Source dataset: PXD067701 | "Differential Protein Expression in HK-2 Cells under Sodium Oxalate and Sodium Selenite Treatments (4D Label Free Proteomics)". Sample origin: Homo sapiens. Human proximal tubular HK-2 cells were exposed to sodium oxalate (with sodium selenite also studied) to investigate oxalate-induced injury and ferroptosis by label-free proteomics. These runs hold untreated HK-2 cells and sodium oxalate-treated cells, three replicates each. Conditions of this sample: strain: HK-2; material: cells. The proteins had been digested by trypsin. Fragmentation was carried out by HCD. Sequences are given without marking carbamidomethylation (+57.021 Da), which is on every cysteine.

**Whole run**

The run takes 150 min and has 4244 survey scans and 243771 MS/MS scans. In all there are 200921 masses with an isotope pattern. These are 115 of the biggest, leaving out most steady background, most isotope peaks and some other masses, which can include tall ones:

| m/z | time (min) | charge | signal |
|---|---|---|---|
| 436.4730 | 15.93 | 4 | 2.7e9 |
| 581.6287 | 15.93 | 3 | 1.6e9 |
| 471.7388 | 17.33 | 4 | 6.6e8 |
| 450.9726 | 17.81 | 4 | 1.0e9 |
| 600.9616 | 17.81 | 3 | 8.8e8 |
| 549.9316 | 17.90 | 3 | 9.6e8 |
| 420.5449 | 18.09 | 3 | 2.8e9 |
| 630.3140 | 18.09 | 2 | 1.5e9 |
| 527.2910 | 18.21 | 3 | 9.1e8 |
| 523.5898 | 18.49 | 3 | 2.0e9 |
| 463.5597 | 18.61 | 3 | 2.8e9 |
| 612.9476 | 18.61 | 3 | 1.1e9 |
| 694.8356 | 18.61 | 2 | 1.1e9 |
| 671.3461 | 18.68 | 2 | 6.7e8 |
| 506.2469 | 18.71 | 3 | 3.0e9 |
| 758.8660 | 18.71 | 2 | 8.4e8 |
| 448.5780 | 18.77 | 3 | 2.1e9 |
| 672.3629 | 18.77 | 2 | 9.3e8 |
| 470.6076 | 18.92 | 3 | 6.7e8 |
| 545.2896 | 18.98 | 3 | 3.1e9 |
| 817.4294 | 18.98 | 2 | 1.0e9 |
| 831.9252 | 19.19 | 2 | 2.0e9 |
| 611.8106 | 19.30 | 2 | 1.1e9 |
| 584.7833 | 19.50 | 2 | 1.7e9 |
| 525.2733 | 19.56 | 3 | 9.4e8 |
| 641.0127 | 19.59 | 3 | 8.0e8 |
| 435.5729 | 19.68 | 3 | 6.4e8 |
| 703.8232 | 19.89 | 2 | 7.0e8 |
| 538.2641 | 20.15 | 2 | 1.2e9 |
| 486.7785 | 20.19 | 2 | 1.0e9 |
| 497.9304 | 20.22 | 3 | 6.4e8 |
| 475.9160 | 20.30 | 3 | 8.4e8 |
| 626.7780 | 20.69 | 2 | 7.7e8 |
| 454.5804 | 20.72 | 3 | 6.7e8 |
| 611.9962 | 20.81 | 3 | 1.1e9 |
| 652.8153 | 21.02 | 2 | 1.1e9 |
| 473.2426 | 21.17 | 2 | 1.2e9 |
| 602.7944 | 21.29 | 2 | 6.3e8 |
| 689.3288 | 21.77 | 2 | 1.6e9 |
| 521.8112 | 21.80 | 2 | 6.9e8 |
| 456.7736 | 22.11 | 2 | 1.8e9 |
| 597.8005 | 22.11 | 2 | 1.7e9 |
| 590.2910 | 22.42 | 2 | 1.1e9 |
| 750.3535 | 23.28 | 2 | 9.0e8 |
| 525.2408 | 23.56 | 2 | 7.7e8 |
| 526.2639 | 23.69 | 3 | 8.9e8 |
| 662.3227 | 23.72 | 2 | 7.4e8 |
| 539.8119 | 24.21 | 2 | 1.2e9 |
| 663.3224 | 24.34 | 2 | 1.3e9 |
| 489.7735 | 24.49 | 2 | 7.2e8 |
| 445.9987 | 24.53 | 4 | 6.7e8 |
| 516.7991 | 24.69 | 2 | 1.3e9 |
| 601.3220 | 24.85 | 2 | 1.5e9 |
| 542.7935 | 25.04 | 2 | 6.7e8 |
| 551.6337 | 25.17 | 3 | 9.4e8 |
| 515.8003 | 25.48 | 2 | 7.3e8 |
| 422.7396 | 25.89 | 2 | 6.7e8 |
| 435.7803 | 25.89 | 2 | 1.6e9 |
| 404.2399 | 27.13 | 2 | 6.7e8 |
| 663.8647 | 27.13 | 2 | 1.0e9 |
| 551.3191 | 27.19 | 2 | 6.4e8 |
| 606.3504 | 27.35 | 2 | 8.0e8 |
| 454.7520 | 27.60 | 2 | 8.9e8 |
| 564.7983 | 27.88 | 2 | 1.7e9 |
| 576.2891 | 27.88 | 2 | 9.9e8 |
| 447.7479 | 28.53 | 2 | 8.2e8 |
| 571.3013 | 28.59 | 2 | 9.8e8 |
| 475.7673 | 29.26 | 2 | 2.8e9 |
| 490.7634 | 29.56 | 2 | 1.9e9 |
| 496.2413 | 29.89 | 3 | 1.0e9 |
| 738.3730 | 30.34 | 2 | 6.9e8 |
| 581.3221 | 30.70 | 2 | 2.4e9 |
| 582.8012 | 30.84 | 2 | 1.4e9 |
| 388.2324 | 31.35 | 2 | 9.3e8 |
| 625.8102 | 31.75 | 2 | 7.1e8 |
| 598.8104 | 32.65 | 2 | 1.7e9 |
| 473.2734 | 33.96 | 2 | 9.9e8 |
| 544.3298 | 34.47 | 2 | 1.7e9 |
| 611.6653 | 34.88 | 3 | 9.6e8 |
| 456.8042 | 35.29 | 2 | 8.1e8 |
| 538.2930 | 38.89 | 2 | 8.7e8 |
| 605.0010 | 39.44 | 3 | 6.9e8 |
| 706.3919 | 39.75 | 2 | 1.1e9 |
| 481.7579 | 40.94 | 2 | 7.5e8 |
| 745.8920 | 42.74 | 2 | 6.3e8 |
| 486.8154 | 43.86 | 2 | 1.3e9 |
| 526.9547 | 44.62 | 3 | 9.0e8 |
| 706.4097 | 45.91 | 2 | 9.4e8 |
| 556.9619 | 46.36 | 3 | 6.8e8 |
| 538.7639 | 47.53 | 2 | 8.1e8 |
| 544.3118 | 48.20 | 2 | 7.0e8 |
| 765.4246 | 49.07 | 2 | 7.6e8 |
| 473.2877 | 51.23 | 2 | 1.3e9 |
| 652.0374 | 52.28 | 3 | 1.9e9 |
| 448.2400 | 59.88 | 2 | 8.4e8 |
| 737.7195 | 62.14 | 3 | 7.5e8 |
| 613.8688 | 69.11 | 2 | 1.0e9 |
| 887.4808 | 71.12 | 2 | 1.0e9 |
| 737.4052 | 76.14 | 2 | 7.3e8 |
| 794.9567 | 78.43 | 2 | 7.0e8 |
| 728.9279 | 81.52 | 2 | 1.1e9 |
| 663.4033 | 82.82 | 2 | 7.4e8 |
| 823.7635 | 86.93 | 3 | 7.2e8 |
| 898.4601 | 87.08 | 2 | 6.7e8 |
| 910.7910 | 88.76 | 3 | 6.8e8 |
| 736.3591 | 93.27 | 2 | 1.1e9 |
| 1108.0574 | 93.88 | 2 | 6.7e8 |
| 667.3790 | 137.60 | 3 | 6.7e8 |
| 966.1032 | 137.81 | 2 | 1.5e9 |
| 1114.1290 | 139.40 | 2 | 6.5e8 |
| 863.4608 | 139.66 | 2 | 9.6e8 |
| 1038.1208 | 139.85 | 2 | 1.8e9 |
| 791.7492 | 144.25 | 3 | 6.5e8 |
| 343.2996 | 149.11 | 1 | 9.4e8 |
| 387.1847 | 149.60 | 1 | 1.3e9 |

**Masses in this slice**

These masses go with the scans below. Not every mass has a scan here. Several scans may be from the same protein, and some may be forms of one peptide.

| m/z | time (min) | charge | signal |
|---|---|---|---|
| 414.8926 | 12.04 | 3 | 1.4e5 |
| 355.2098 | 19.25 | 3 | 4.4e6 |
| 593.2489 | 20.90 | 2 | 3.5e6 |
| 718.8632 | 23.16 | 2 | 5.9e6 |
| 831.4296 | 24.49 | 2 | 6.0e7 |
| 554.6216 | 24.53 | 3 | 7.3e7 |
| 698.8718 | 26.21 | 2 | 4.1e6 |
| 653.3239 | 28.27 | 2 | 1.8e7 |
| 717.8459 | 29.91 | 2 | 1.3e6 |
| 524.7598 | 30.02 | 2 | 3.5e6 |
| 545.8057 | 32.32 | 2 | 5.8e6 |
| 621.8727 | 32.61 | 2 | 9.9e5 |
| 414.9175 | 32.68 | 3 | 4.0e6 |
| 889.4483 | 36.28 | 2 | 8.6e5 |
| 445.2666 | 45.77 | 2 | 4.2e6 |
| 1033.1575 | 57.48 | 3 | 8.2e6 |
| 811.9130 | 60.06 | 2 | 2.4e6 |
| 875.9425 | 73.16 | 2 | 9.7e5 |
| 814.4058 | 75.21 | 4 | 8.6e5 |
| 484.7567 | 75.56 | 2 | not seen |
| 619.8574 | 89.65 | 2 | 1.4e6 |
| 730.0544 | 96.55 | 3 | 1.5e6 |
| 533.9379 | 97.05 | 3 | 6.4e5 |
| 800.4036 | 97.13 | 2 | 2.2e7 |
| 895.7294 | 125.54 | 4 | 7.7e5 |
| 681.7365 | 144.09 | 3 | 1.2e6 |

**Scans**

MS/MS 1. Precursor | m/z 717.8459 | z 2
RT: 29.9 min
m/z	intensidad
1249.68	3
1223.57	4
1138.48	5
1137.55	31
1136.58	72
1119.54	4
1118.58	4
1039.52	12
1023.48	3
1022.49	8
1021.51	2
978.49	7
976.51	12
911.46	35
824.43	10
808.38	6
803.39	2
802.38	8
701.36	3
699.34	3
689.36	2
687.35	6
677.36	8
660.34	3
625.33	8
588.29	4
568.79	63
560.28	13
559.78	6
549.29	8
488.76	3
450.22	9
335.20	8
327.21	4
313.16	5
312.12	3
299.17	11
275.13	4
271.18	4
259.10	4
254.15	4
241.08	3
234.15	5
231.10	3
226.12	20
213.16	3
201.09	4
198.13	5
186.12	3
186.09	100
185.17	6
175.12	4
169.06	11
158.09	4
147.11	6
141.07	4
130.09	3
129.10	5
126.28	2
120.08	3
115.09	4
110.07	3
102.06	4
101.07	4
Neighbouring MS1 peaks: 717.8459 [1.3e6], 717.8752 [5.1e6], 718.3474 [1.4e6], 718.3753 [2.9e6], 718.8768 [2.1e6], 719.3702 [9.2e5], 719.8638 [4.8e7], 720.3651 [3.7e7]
Ions assigned: nothing assigned
ID: no confident match

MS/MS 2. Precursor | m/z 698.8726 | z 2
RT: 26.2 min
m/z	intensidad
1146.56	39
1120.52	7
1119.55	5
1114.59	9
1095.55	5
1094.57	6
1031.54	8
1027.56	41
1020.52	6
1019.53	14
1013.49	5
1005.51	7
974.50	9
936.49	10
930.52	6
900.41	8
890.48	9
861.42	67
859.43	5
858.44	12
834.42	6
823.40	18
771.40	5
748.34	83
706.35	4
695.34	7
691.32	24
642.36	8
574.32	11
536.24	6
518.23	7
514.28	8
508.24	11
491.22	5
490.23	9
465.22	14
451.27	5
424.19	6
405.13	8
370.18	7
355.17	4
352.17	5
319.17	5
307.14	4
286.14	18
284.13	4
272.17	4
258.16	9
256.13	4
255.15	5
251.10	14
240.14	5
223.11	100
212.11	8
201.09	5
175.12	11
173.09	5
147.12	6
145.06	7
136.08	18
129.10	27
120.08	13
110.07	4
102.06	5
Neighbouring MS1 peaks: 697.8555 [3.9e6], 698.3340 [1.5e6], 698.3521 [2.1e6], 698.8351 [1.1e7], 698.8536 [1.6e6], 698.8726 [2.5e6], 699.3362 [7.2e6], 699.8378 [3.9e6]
Ions assigned: 102.06 immonium E | 175.12 y1 | 212.11 b3 | 256.13 int. PAS | 258.16 y2-H2O | 352.17 b5-H2O | 370.18 b5 | 514.28 y10^2+ | 861.42 b11-H2O | 930.52 y9 | 974.50 b12-H2O | 1027.56 y10 | 1114.59 y11
ID: GGPASPGGLQGLETR
Confidence in the match: 0.90
Source protein: Holliday junction recognition protein (HJURP, Q8NCD3)

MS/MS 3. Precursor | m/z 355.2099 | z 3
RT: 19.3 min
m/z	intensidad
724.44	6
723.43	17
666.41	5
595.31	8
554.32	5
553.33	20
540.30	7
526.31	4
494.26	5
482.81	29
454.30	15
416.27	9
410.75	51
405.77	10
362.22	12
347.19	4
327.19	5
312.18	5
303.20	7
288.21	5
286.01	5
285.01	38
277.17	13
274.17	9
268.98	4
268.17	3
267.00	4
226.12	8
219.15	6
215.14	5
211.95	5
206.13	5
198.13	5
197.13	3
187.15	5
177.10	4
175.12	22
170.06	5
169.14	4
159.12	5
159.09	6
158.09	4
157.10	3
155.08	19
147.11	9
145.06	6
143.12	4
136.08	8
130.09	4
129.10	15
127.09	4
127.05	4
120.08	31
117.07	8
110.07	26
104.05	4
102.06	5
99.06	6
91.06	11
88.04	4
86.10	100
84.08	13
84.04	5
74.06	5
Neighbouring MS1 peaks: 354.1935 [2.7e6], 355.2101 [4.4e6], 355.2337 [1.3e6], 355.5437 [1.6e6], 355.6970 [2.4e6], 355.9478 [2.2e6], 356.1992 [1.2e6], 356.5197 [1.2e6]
Ions assigned: 84.04 immonium Q-NH3 | 86.10 immonium L/I | 110.07 immonium H | 117.07 a2 | 127.05 b2-H2O | 127.09 int. PG-CO | 145.06 b2 | 155.08 int. PG | 158.09 y1-NH3 | 169.14 int. VP-CO | 175.12 y1 | 197.13 int. VP | 226.12 b3-H2O | 268.17 int. PGI | 274.17 y7^3+ | 277.17 y4^2+ | 288.21 y2 | 362.22 y6^2+ | 410.75 y7^2+ | 416.27 y3 | 553.33 y4 | 666.41 y5 | 723.43 y6
ID: GSVPGIHQLR
Confidence in the match: 0.99
Source protein: ATP-dependent clpX-like chaperone, mitochondrial (CLPX, O76031)

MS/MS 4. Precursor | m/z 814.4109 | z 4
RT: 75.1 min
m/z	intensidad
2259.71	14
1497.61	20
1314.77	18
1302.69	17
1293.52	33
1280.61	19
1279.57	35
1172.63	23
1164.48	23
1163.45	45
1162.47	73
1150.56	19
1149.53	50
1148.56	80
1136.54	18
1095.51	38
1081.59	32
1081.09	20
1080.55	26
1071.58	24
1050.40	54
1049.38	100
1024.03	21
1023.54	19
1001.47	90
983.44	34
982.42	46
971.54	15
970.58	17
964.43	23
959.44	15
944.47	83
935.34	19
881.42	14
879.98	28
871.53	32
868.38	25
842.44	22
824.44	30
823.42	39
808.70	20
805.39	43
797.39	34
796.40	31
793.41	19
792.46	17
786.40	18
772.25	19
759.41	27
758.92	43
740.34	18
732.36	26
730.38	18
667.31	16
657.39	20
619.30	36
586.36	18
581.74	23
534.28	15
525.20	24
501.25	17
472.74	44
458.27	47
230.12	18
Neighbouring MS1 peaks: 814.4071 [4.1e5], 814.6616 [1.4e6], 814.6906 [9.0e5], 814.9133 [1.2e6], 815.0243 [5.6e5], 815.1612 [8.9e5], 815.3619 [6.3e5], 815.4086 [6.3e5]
Ions assigned: 458.27 y4 | 586.36 y5 | 657.39 y6 | 730.38 y13^2+ | 758.92 y14^2+ | 796.40 y22^3+ | 805.39 b15^2+ | 823.42 y15^2+ | 868.38 b8 | 871.53 y8 | 879.98 y16^2+ | 970.58 y9 | 982.42 b9 | 1023.54 y19^2+ | 1080.55 y20^2+ | 1095.51 b10
ID: EDAVHAMNNLNGTELEGSCLEVTLAKPVDK
Confidence in the match: 0.90
Source protein: RNA-binding protein 47 (RBM47, A0AV96)

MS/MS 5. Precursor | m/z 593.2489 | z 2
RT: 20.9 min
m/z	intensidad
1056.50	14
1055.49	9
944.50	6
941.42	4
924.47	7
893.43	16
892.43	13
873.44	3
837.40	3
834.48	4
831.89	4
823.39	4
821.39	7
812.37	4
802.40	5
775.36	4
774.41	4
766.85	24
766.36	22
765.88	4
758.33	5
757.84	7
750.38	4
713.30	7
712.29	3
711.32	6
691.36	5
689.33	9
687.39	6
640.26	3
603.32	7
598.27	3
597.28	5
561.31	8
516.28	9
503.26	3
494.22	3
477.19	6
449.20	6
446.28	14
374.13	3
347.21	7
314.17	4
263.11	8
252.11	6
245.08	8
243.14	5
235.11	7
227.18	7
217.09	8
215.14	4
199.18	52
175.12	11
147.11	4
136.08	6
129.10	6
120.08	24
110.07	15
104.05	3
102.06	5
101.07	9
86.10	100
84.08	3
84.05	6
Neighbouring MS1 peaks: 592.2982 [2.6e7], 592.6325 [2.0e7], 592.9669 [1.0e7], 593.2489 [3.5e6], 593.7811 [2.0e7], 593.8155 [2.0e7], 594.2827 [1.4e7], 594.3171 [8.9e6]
Ions assigned: 84.05 immonium E-H2O | 102.06 immonium E | 104.05 immonium M | 136.08 immonium Y | 175.12 y1 | 217.09 a2 | 245.08 b2 | 374.13 b3 | 598.27 y4 | 713.30 y5 | 812.37 y6 | 941.42 y7
ID: DEEVDEMYR
Confidence in the match: 0.85
Other possibilities: none of these, probability 0.15
Source protein: Myosin regulatory light polypeptide 9 (MYL9, P24844)

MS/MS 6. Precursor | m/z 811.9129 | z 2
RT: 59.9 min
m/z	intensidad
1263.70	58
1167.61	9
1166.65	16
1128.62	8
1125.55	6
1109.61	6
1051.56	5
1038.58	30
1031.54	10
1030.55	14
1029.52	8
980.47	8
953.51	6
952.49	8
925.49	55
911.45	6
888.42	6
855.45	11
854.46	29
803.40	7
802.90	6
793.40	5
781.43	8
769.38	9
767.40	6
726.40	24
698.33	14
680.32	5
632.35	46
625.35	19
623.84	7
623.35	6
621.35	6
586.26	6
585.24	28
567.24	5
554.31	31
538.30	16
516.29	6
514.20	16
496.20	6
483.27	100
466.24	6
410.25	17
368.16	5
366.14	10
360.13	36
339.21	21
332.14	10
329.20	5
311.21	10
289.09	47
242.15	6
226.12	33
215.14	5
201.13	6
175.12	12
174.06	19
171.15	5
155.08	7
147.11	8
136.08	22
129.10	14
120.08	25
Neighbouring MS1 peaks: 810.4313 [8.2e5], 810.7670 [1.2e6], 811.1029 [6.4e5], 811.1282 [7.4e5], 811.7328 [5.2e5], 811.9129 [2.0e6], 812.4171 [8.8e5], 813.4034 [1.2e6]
Ions assigned: 155.08 int. PG | 174.06 b1 | 175.12 y1 | 226.12 int. APG | 242.15 int. GAL | 289.09 b2 | 329.20 y3 | 332.14 a3 | 339.21 int. PGAL | 360.13 b3 | 410.25 int. PGALA | 466.24 y5-NH3 | 483.27 y5 | 496.20 b5-H2O | 514.20 b5 | 554.31 y6 | 585.24 b6 | 623.35 y14-H2O^2+ | 623.84 y14-NH3^2+ | 625.35 y7 | 632.35 y14^2+ | 680.32 b7-H2O | 698.33 b7 | 726.40 y8 | 769.38 b8 | 802.90 parent-H2O^2+ | 803.40 parent-NH3^2+ | 854.46 y9 | 925.49 y10 | 980.47 b10-H2O | 1038.58 y11 | 1109.61 y12 | 1166.65 y13 | 1263.70 y14
ID: [Acetyl]-MDAPGALAQTAAPGPGR
Confidence in the match: 0.99
Source protein: Rho-related GTP-binding protein RhoF (RHOF, Q9HBH0)

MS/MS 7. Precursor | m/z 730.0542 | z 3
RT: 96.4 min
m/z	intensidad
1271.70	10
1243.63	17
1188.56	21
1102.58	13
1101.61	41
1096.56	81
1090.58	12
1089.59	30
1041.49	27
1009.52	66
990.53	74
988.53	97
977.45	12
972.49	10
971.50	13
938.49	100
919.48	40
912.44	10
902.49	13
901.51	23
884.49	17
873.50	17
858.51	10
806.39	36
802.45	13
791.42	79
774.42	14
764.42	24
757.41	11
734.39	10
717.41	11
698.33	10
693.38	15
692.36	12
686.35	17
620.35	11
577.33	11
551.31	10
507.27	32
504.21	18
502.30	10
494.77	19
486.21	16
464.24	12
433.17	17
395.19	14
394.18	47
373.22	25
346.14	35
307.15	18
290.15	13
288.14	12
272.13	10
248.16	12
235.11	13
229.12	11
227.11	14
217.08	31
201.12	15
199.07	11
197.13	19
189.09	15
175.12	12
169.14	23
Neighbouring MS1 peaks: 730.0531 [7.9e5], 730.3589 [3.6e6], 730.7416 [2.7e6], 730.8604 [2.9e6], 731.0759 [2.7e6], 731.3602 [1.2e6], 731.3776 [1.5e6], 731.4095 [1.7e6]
Ions assigned: 175.12 y1 | 272.13 y2-H2O | 290.15 y2 | 502.30 y4 | 686.35 b6 | 802.45 y6 | 884.49 y7-NH3 | 901.51 y7 | 912.44 b8 | 1041.49 b9 | 1188.56 b10
ID: KVEEAEPEEFVVEK[Carbamyl]VLDR
Confidence in the match: 0.40
Other possibilities: none of these, probability 0.60
Source protein: Chromobox protein homolog 3 (CBX3, Q13185), if the peptide is right

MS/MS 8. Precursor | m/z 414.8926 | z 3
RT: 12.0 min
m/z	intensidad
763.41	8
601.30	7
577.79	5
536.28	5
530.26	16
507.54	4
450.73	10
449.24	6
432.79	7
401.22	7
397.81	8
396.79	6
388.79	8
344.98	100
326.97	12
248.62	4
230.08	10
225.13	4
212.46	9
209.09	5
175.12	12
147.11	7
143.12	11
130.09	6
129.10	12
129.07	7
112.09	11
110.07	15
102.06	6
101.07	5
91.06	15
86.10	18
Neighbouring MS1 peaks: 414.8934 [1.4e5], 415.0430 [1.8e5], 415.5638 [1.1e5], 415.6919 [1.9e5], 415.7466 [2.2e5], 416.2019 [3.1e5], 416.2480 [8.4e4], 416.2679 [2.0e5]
Ions assigned: 86.10 immonium L/I | 101.07 a2 | 110.07 immonium H | 112.09 immonium R-NH3 | 129.07 b2 | 175.12 y1 | 449.24 y3 | 450.73 y7^2+ | 536.28 y4 | 577.79 y10-NH3^2+ | 763.41 y6
ID: AGTLHNLSHHR
Confidence in the match: 0.99
Source protein: Catenin beta-1 (CTNNB1, P35222)

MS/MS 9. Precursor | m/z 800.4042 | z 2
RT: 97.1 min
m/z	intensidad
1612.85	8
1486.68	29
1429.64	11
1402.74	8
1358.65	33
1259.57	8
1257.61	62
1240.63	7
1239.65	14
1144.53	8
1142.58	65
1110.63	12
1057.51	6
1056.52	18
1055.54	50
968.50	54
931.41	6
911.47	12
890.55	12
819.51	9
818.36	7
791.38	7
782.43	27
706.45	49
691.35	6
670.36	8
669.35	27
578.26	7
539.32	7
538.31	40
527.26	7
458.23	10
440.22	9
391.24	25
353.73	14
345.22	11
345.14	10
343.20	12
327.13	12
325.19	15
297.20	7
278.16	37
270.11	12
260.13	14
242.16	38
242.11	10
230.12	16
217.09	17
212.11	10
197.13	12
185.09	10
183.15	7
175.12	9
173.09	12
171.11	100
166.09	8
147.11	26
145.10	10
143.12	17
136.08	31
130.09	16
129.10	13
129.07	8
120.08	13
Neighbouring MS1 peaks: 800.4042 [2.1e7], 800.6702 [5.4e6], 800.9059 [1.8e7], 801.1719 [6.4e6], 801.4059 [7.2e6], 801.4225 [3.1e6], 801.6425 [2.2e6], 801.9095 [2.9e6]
Ions assigned: 120.08 immonium F | 129.07 int. GA | 129.10 y1-H2O | 130.09 y1-NH3 | 143.12 a2 | 145.10 int. AT-CO | 147.11 y1 | 171.11 b2 | 173.09 int. AT | 212.11 int. GAT-H2O | 217.09 int. TD | 230.12 int. GAT | 278.16 y2 | 325.19 b4-H2O | 343.20 b4 | 345.14 int. GATD | 391.24 y3 | 440.22 b5-H2O | 458.23 b5 | 527.26 b6-H2O | 538.31 y4 | 669.35 y5 | 782.43 y6 | 791.38 parent-H2O^2+ | 818.36 b9 | 911.47 y7 | 968.50 y8 | 1055.54 y9 | 1142.58 y10 | 1257.61 y11 | 1358.65 y12 | 1486.68 y14
ID: IGATDSSGELMFLMK
Confidence in the match: 0.99
Source protein: Chromobox protein homolog 3 (CBX3, Q13185) (or a close relative)

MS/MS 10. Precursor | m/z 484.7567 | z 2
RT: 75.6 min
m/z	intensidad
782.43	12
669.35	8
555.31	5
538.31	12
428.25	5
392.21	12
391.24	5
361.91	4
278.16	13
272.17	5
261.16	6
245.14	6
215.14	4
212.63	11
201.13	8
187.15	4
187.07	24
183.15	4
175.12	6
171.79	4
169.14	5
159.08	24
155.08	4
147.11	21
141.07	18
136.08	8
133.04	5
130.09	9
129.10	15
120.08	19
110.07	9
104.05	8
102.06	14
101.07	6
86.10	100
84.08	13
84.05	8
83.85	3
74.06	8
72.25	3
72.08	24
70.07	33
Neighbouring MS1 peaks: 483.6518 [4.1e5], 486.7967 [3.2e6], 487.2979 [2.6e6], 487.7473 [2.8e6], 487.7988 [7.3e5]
Against scan 9, the neutral mass is about 631.29 Da lighter. The peaks in common include that scan's y1, y2, y3, y4, y5 and y6.
Ions assigned: 84.05 immonium E-H2O | 84.08 immonium K-NH3 | 86.10 immonium L/I | 102.06 immonium E | 104.05 immonium M | 120.08 immonium F | 129.10 y1-H2O | 130.09 y1-NH3 | 147.11 y1 | 159.08 a2 | 187.07 b2 | 278.16 y2 | 391.24 y3 | 392.21 int. LMF | 538.31 y4 | 669.35 y5 | 782.43 y6
ID: GELMFLMK
Confidence in the match: 0.99
Source protein: Chromobox protein homolog 3 (CBX3, Q13185) (or a close relative)

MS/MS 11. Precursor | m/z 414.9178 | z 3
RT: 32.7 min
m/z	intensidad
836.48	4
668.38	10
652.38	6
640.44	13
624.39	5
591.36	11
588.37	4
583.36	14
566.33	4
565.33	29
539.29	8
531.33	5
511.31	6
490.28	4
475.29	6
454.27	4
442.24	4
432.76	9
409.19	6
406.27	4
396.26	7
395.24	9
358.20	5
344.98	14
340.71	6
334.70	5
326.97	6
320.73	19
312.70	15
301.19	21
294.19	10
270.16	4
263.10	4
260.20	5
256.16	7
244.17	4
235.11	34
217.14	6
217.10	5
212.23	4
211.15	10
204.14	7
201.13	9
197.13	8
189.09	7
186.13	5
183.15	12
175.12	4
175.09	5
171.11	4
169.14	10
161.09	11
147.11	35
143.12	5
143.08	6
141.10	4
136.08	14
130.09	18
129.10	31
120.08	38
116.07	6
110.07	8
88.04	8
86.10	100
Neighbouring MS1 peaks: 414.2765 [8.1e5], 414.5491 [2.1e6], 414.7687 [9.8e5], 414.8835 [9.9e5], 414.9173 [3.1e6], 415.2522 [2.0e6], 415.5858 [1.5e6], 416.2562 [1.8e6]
Ions assigned: 86.10 immonium L/I | 88.04 immonium D | 120.08 immonium F | 129.10 y1-H2O | 130.09 y1-NH3 | 143.12 a2 | 147.11 y1 | 171.11 b2 | 270.16 b5^2+ | 294.19 y2 | 395.24 y3 | 442.24 b4 | 475.29 b9^2+ | 511.31 a5 | 539.29 b5 | 565.33 y10^2+ | 591.36 y5 | 624.39 a6 | 652.38 b6
ID: LGDRPIPVTFK
Confidence in the match: 0.99
Source protein: TraB domain-containing protein (TRABD, Q9H4I3)

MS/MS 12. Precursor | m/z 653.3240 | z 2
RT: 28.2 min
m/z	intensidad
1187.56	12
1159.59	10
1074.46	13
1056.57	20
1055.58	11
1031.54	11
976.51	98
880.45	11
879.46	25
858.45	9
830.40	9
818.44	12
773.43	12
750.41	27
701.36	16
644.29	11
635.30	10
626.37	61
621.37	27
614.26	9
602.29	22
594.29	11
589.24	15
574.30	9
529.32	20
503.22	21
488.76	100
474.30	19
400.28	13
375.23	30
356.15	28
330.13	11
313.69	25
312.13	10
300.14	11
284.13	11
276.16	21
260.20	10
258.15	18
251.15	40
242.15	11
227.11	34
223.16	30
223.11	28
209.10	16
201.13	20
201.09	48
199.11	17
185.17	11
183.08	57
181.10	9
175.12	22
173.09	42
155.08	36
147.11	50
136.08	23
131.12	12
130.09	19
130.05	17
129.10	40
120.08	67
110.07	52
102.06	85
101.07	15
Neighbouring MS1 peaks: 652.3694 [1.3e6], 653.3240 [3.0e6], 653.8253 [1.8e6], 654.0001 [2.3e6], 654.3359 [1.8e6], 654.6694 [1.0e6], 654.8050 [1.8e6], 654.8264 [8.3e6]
Ions assigned: 102.06 a1 | 120.08 immonium F | 129.10 y1-H2O | 130.09 y1-NH3 | 147.11 y1 | 173.09 a2 | 183.08 b2-H2O | 199.11 int. EP-CO | 201.09 b2 | 209.10 int. EP-H2O | 227.11 int. EP | 258.15 y2-H2O | 276.16 y2 | 312.13 b3-H2O | 356.15 int. EPE | 375.23 y3 | 474.30 y4 | 488.76 y8^2+ | 503.22 int. PEEF | 602.29 int. PEEFV | 621.37 y5 | 701.36 int. PEEFVV | 750.41 y6 | 879.46 y7 | 976.51 y8
ID: EAEPEEFVVEK
Confidence in the match: 0.99
Source protein: Chromobox protein homolog 3 (CBX3, Q13185)

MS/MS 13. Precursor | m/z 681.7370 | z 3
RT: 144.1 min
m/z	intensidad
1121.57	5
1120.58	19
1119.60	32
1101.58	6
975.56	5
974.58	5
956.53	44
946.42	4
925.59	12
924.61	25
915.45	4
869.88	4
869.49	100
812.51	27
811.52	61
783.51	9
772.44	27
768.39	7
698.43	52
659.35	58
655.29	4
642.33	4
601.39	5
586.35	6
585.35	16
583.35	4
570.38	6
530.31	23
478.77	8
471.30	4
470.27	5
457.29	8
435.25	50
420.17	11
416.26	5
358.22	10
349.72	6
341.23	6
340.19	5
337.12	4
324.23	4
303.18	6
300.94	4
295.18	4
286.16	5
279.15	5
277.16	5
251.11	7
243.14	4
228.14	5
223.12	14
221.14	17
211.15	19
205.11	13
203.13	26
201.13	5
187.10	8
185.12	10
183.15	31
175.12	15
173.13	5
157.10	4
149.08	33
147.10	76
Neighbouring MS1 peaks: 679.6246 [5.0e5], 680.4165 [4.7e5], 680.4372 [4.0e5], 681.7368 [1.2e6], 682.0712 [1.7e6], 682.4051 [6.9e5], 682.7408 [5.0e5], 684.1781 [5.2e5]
Ions assigned: 175.12 y1 | 183.15 a2 | 211.15 b2 | 228.14 int. VQ | 243.14 int. IE | 251.11 int. YS | 286.16 y2-NH3 | 303.18 y2 | 324.23 b3 | 340.19 int. PIE | 341.23 int. VQL | 358.22 int. PLF | 416.26 y3 | 435.25 y7^2+ | 457.29 int. PLFV | 470.27 int. IENI | 471.30 b4 | 478.77 y8^2+ | 530.31 y4 | 570.38 b5 | 642.33 y5-NH3 | 659.35 y5 | 698.43 b6 | 772.44 y6 | 811.52 b7 | 869.49 y7 | 924.61 b8 | 956.53 y8 | 1101.58 y9-H2O | 1119.60 y9
ID: IPLFVQLLYSPIENIQR
Confidence in the match: 0.99
Source protein: Catenin beta-1 (CTNNB1, P35222)

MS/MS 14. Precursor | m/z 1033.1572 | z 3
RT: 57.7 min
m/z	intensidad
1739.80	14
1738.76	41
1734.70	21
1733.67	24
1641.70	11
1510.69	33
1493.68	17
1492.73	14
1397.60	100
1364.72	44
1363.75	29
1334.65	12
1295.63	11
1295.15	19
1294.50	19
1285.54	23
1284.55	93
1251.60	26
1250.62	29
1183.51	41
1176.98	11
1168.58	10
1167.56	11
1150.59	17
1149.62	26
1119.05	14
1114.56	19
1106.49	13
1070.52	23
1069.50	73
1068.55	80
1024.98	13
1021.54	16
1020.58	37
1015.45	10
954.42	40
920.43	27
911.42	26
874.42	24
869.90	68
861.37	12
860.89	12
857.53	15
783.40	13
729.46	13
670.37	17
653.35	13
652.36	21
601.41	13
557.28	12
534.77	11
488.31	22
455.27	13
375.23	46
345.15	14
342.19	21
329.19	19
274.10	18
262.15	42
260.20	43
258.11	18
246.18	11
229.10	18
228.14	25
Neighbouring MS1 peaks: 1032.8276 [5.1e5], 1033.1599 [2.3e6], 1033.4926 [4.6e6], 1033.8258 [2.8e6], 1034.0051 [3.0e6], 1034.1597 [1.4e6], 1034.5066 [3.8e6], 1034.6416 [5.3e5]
Ions assigned: nothing assigned
ID: unknown

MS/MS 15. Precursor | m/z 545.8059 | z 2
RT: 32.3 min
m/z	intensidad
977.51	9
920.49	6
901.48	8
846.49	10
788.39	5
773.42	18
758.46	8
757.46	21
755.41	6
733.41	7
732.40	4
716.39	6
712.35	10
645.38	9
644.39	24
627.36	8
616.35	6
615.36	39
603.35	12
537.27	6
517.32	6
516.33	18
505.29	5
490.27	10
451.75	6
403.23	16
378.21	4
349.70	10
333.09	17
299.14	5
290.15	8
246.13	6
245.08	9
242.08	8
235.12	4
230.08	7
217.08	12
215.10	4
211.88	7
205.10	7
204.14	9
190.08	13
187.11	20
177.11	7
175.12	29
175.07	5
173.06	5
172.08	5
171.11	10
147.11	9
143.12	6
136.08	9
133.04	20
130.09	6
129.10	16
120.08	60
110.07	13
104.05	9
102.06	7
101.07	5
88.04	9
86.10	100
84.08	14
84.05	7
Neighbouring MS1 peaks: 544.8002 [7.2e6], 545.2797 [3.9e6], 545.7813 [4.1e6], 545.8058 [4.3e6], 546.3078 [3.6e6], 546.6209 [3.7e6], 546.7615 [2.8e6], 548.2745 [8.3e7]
Ions assigned: 84.08 immonium K-NH3 | 86.10 immonium L/I | 120.08 immonium F | 129.10 y1-H2O | 130.09 y1-NH3 | 143.12 a2 | 147.11 y1 | 171.11 b2 | 177.11 int. GF-CO | 187.11 y2-NH3 | 204.14 y2 | 205.10 int. GF | 299.14 int. PSN | 349.70 y7-H2O^2+ | 378.21 y8-H2O^2+ | 451.75 y9-H2O^2+ | 537.27 parent-NH3^2+ | 615.36 y6 | 716.39 y7 | 755.41 y8-H2O | 773.42 y8 | 920.49 y9 | 977.51 y10
ID: LGFGTPSNLGK
Confidence in the match: 0.99
Source protein: ATP-dependent clpX-like chaperone, mitochondrial (CLPX, O76031)

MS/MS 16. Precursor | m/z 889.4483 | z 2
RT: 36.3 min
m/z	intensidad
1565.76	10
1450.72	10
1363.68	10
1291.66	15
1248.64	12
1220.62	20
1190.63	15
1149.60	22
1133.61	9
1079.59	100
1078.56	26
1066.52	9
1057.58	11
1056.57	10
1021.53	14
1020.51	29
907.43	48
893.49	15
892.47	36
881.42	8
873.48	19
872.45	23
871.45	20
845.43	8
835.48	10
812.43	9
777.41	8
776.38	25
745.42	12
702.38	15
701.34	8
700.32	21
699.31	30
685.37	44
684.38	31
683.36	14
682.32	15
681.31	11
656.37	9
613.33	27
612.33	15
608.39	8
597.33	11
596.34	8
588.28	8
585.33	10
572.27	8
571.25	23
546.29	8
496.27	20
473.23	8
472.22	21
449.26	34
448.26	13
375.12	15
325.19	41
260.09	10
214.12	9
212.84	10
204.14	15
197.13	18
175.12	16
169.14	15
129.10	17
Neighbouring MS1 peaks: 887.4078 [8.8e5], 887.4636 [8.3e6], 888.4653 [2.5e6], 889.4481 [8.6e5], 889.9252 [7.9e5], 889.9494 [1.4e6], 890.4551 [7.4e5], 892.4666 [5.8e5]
Ions assigned: 175.12 y1 | 260.09 b3 | 496.27 y4 | 682.32 b8-H2O | 700.32 b8 | 701.34 y13-H2O^2+ | 892.47 y8 | 1078.56 y9 | 1149.60 y10 | 1220.62 y11 | 1291.66 y12
ID: DGSVQAAAWGPELPSHR
Confidence in the match: 0.98
Source protein: Holliday junction recognition protein (HJURP, Q8NCD3)

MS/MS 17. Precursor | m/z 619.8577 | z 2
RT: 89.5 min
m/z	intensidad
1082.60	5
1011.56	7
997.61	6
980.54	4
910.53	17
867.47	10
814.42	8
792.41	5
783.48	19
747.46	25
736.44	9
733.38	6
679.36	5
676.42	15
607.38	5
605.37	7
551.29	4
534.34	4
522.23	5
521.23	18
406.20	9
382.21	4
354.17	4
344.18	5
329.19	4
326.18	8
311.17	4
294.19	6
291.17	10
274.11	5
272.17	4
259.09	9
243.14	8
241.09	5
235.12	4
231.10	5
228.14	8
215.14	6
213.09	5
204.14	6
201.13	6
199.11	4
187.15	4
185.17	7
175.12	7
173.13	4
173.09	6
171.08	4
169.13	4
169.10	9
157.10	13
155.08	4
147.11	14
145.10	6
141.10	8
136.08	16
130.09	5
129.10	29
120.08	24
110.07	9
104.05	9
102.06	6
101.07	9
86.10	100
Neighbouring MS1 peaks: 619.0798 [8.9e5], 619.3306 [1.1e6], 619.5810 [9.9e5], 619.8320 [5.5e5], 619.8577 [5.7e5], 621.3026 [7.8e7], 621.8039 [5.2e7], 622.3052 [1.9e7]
Ions assigned: 86.10 immonium L/I | 120.08 immonium F | 129.10 a2 | 136.08 immonium Y | 145.10 int. AT-CO | 155.08 int. AT-H2O | 157.10 b2 | 173.09 int. AT | 175.12 y1 | 228.14 b3 | 311.17 b4-H2O | 329.19 b4 | 534.34 y4 | 605.37 y5 | 676.42 y6 | 747.46 y7 | 910.53 y8 | 1011.56 y9 | 1082.60 y10
ID: GVATYAAAVLFR
Confidence in the match: 0.99
Source protein: Catenin beta-1 (CTNNB1, P35222)

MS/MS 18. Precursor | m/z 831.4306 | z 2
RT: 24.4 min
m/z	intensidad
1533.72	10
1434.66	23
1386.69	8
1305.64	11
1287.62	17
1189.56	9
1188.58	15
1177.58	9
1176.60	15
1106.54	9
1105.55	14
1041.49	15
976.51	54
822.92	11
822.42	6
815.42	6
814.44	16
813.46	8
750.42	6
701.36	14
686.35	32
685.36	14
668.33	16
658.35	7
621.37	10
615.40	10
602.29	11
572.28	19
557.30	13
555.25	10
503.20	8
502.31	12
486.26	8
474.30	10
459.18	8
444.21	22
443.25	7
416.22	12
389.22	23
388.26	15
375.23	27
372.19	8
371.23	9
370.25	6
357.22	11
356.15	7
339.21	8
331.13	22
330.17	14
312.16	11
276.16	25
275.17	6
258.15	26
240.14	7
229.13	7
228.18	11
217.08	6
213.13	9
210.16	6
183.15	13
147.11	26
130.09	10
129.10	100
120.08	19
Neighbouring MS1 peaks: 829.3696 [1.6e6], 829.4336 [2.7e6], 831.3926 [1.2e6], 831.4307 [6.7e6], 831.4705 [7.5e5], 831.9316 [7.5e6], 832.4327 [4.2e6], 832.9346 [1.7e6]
Compared with scan 12, this peptide measures about 356.21 Da heavier. Recurring here: scan 12's y1, y2, y3, y4, y5, y6 and y8. Shifted by that mass: that scan's b2 to 557.30 (b5 here).
Ions assigned: 120.08 immonium F | 129.10 y1-H2O | 130.09 y1-NH3 | 147.11 y1 | 210.16 b2-H2O | 228.18 b2 | 258.15 y2-H2O | 276.16 y2 | 339.21 b3-H2O | 357.22 b3 | 375.23 y3 | 459.18 int. EEAE | 474.30 y4 | 486.26 b4 | 557.30 b5 | 602.29 int. PEEFV | 621.37 y5 | 658.35 a6 | 668.33 b6-H2O | 686.35 b6 | 701.36 int. PEEFVV | 750.42 y6 | 822.42 parent-H2O^2+ | 822.92 parent-NH3^2+ | 976.51 y8 | 1041.49 b9 | 1105.55 y9 | 1176.60 y10 | 1188.58 b10 | 1287.62 b11 | 1305.64 y11 | 1386.69 b12
ID: KVEEAEPEEFVVEK
Confidence in the match: 0.99
Source protein: Chromobox protein homolog 3 (CBX3, Q13185)

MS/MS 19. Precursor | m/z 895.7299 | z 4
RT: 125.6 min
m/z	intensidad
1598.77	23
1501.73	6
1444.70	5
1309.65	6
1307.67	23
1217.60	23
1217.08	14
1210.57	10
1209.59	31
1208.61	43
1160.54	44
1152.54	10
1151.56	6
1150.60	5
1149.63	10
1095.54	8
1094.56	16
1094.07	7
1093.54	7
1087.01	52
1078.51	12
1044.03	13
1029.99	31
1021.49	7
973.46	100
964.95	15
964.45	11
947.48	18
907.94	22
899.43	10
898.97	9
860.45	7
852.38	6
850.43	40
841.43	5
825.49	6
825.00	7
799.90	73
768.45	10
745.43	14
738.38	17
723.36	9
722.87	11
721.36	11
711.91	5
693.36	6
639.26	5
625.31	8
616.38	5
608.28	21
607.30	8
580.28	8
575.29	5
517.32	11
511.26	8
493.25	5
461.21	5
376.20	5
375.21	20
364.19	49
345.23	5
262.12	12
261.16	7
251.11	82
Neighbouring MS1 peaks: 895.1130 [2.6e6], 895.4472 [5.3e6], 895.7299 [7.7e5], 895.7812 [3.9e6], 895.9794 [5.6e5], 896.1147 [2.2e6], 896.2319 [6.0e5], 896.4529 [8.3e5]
Ions assigned: 711.91 b12^2+ | 738.38 y13-H2O^2+ | 768.45 b13^2+ | 1044.03 b17^2+ | 1149.63 y10 | 1150.60 b19-NH3^2+ | 1598.77 y27-NH3^2+
ID: LRPLSYQNTHLVLICYDVMNPTSYDNVLIK
Confidence in the match: 0.60
Other possibilities: none of these, probability 0.40
Source protein: Rho-related GTP-binding protein RhoF (RHOF, Q9HBH0), if the peptide is right

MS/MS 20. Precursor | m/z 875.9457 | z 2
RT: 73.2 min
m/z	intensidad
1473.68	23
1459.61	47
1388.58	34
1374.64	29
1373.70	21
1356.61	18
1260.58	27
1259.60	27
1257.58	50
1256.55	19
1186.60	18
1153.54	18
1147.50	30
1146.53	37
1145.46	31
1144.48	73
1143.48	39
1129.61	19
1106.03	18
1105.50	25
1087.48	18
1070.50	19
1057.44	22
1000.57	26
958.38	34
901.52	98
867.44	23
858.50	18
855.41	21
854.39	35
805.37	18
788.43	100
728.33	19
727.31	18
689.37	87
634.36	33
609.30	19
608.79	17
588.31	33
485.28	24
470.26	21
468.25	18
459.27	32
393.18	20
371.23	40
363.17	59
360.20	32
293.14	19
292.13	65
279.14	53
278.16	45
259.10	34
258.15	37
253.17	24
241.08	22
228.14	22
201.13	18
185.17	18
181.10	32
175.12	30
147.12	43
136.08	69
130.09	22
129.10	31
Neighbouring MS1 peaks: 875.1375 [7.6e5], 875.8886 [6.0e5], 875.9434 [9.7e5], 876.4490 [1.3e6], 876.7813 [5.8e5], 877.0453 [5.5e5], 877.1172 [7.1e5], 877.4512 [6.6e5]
Ions assigned: 129.10 y1-H2O | 130.09 y1-NH3 | 147.12 y1 | 253.17 b2-NH3 | 278.16 y2 | 360.20 y3-NH3 | 608.79 b10^2+ | 1070.50 b9-NH3 | 1356.61 b12-H2O | 1374.64 b12 | 1473.68 b13
ID: IRPMDMETIEASVMK
Confidence in the match: 0.45
Other possibilities: none of these, probability 0.55
Source protein: Pyruvate dehydrogenase E1 component subunit beta, mitochondrial (PDHB, P11177), if the peptide is right

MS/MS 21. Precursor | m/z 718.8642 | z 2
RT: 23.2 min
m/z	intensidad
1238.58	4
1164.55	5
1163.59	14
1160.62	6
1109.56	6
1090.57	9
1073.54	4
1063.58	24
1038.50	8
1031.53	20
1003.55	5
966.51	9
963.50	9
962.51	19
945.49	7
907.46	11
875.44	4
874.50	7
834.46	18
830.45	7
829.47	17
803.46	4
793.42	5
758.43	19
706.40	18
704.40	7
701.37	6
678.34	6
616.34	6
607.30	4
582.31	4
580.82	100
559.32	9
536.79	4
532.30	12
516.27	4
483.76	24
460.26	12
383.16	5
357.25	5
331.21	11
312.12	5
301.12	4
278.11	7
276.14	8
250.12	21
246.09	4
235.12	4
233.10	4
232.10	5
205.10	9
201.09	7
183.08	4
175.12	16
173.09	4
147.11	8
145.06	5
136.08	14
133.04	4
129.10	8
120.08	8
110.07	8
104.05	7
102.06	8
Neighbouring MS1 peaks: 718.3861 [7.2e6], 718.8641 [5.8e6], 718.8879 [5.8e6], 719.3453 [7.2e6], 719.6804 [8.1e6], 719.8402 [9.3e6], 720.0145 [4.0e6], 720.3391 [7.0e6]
Ions assigned: 102.06 immonium E | 104.05 immonium M | 120.08 immonium F | 175.12 y1 | 246.09 b3 | 331.21 y3 | 460.26 y4 | 536.79 y9-H2O^2+ | 559.32 y5 | 706.40 y6 | 834.46 y7 | 945.49 y8-NH3 | 962.51 y8 | 1073.54 y9-NH3 | 1090.57 y9
ID: MGGTQQQFVEGVR
Confidence in the match: 0.99
Source protein: Catenin beta-1 (CTNNB1, P35222)

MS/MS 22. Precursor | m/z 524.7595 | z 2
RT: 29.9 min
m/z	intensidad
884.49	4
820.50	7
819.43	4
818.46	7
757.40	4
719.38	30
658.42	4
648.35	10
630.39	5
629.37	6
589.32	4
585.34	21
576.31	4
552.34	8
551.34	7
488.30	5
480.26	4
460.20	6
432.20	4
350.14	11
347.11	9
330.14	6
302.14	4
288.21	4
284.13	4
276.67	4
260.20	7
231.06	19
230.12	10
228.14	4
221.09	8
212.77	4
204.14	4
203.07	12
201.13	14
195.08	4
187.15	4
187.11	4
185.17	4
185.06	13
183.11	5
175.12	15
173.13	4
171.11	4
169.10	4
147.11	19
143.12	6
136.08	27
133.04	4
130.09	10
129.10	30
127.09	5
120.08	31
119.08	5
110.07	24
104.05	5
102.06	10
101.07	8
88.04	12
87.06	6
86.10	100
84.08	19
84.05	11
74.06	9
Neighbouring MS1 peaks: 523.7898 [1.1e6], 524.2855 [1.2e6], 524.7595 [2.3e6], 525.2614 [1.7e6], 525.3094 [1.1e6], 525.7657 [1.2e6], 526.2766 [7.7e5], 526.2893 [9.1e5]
Ions assigned: 84.08 immonium K-NH3 | 86.10 immonium L/I | 88.04 a1 | 129.10 y1-H2O | 130.09 y1-NH3 | 133.04 immonium C(cam) | 147.11 y1 | 203.07 a2 | 231.06 b2 | 260.20 y2 | 302.14 a3 | 330.14 b3 | 347.11 int. ACD | 488.30 y4 | 648.35 y5 | 719.38 y6 | 818.46 y7
ID: DDVACDIIK
Confidence in the match: 0.99
Source protein: KRR1 small subunit processome component homolog (KRR1, Q13601)

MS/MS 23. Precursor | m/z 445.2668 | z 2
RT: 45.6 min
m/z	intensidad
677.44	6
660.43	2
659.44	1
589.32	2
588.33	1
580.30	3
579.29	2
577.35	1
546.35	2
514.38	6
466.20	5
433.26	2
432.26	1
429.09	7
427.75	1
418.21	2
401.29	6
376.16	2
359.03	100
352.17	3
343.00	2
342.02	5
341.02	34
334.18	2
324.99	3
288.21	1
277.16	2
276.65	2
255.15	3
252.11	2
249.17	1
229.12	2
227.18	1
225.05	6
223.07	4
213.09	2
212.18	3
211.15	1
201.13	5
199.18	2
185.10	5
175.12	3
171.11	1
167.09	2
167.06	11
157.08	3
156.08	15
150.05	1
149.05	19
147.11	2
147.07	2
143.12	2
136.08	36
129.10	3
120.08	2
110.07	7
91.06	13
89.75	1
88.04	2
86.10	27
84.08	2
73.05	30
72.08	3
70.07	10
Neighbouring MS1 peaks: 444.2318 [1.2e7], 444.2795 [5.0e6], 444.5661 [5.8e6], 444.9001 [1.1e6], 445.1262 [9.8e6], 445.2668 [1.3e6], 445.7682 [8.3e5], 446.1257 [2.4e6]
Ions assigned: 70.07 immonium P | 86.10 immonium L/I | 88.04 a1 | 136.08 immonium Y | 175.12 y1 | 185.10 a2 | 213.09 b2 | 288.21 y2 | 376.16 b3 | 401.29 y3 | 514.38 y4 | 660.43 y5-NH3 | 677.44 y5
ID: DPYIIIR
Confidence in the match: 0.65
Other possibilities: none of these, probability 0.35
Source protein: KRR1 small subunit processome component homolog (KRR1, Q13601), if the peptide is right

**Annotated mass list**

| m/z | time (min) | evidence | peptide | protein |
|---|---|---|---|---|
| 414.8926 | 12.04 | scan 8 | AGTLHNLSHHR | CTNNB1 |
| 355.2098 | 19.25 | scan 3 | GSVPGIHQLR | CLPX |
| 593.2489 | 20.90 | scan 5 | DEEVDEMYR | MYL9 |
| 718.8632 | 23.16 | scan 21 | MGGTQQQFVEGVR | CTNNB1 |
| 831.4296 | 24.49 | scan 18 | KVEEAEPEEFVVEK | CBX3 |
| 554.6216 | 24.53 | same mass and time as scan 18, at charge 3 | KVEEAEPEEFVVEK | CBX3 |
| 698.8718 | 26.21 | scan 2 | GGPASPGGLQGLETR | HJURP |
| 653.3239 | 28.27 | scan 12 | EAEPEEFVVEK | CBX3 |
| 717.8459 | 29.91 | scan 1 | unknown | - |
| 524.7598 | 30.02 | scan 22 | DDVACDIIK | KRR1 |
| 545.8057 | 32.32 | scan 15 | LGFGTPSNLGK | CLPX |
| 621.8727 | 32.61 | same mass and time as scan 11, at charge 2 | LGDRPIPVTFK | TRABD |
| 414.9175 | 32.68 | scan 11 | LGDRPIPVTFK | TRABD |
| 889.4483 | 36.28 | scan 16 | DGSVQAAAWGPELPSHR | HJURP |
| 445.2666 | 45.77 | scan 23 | DPYIIIR (uncertain) | KRR1, if the peptide is right |
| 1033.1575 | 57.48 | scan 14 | unknown | - |
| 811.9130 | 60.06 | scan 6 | [Acetyl]-MDAPGALAQTAAPGPGR | RHOF |
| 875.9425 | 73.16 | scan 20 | IRPMDMETIEASVMK (only a guess) | PDHB, if the peptide is right |
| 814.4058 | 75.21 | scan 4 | EDAVHAMNNLNGTELEGSCLEVTLAKPVDK | RBM47 |
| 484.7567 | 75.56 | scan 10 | GELMFLMK | CBX3 (or a close relative) |
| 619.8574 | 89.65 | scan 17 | GVATYAAAVLFR | CTNNB1 |
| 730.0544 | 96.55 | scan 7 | KVEEAEPEEFVVEK[Carbamyl]VLDR (only a guess) | CBX3, if the peptide is right |
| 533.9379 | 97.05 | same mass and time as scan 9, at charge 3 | IGATDSSGELMFLMK | CBX3 (or a close relative) |
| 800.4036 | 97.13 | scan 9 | IGATDSSGELMFLMK | CBX3 (or a close relative) |
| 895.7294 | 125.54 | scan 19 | LRPLSYQNTHLVLICYDVMNPTSYDNVLIK (uncertain) | RHOF, if the peptide is right |
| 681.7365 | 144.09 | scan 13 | IPLFVQLLYSPIENIQR | CTNNB1 |

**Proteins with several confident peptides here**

- Scans 2 and 16: 2 peptides of Holliday junction recognition protein (HJURP, Q8NCD3). These scans cover residues 91-107 and 469-483 of its 748 residues.
- Scans 3 and 15: 2 peptides of ATP-dependent clpX-like chaperone, mitochondrial (CLPX, O76031). These scans cover residues 364-373 and 439-449 of its 633 residues.
- Scans 8, 13, 17 and 21: 4 peptides of Catenin beta-1 (CTNNB1, P35222). These scans cover residues 215-225, 553-565, 596-612 and 650-661 of its 781 residues.
- Scans 9, 10, 12 and 18: 4 peptides of Chromobox protein homolog 3 (CBX3, Q13185). These scans cover residues 21-34 and 127-141 of its 183 residues. 2 of the peptides could also come from a close relative. Scan 7 may belong here too.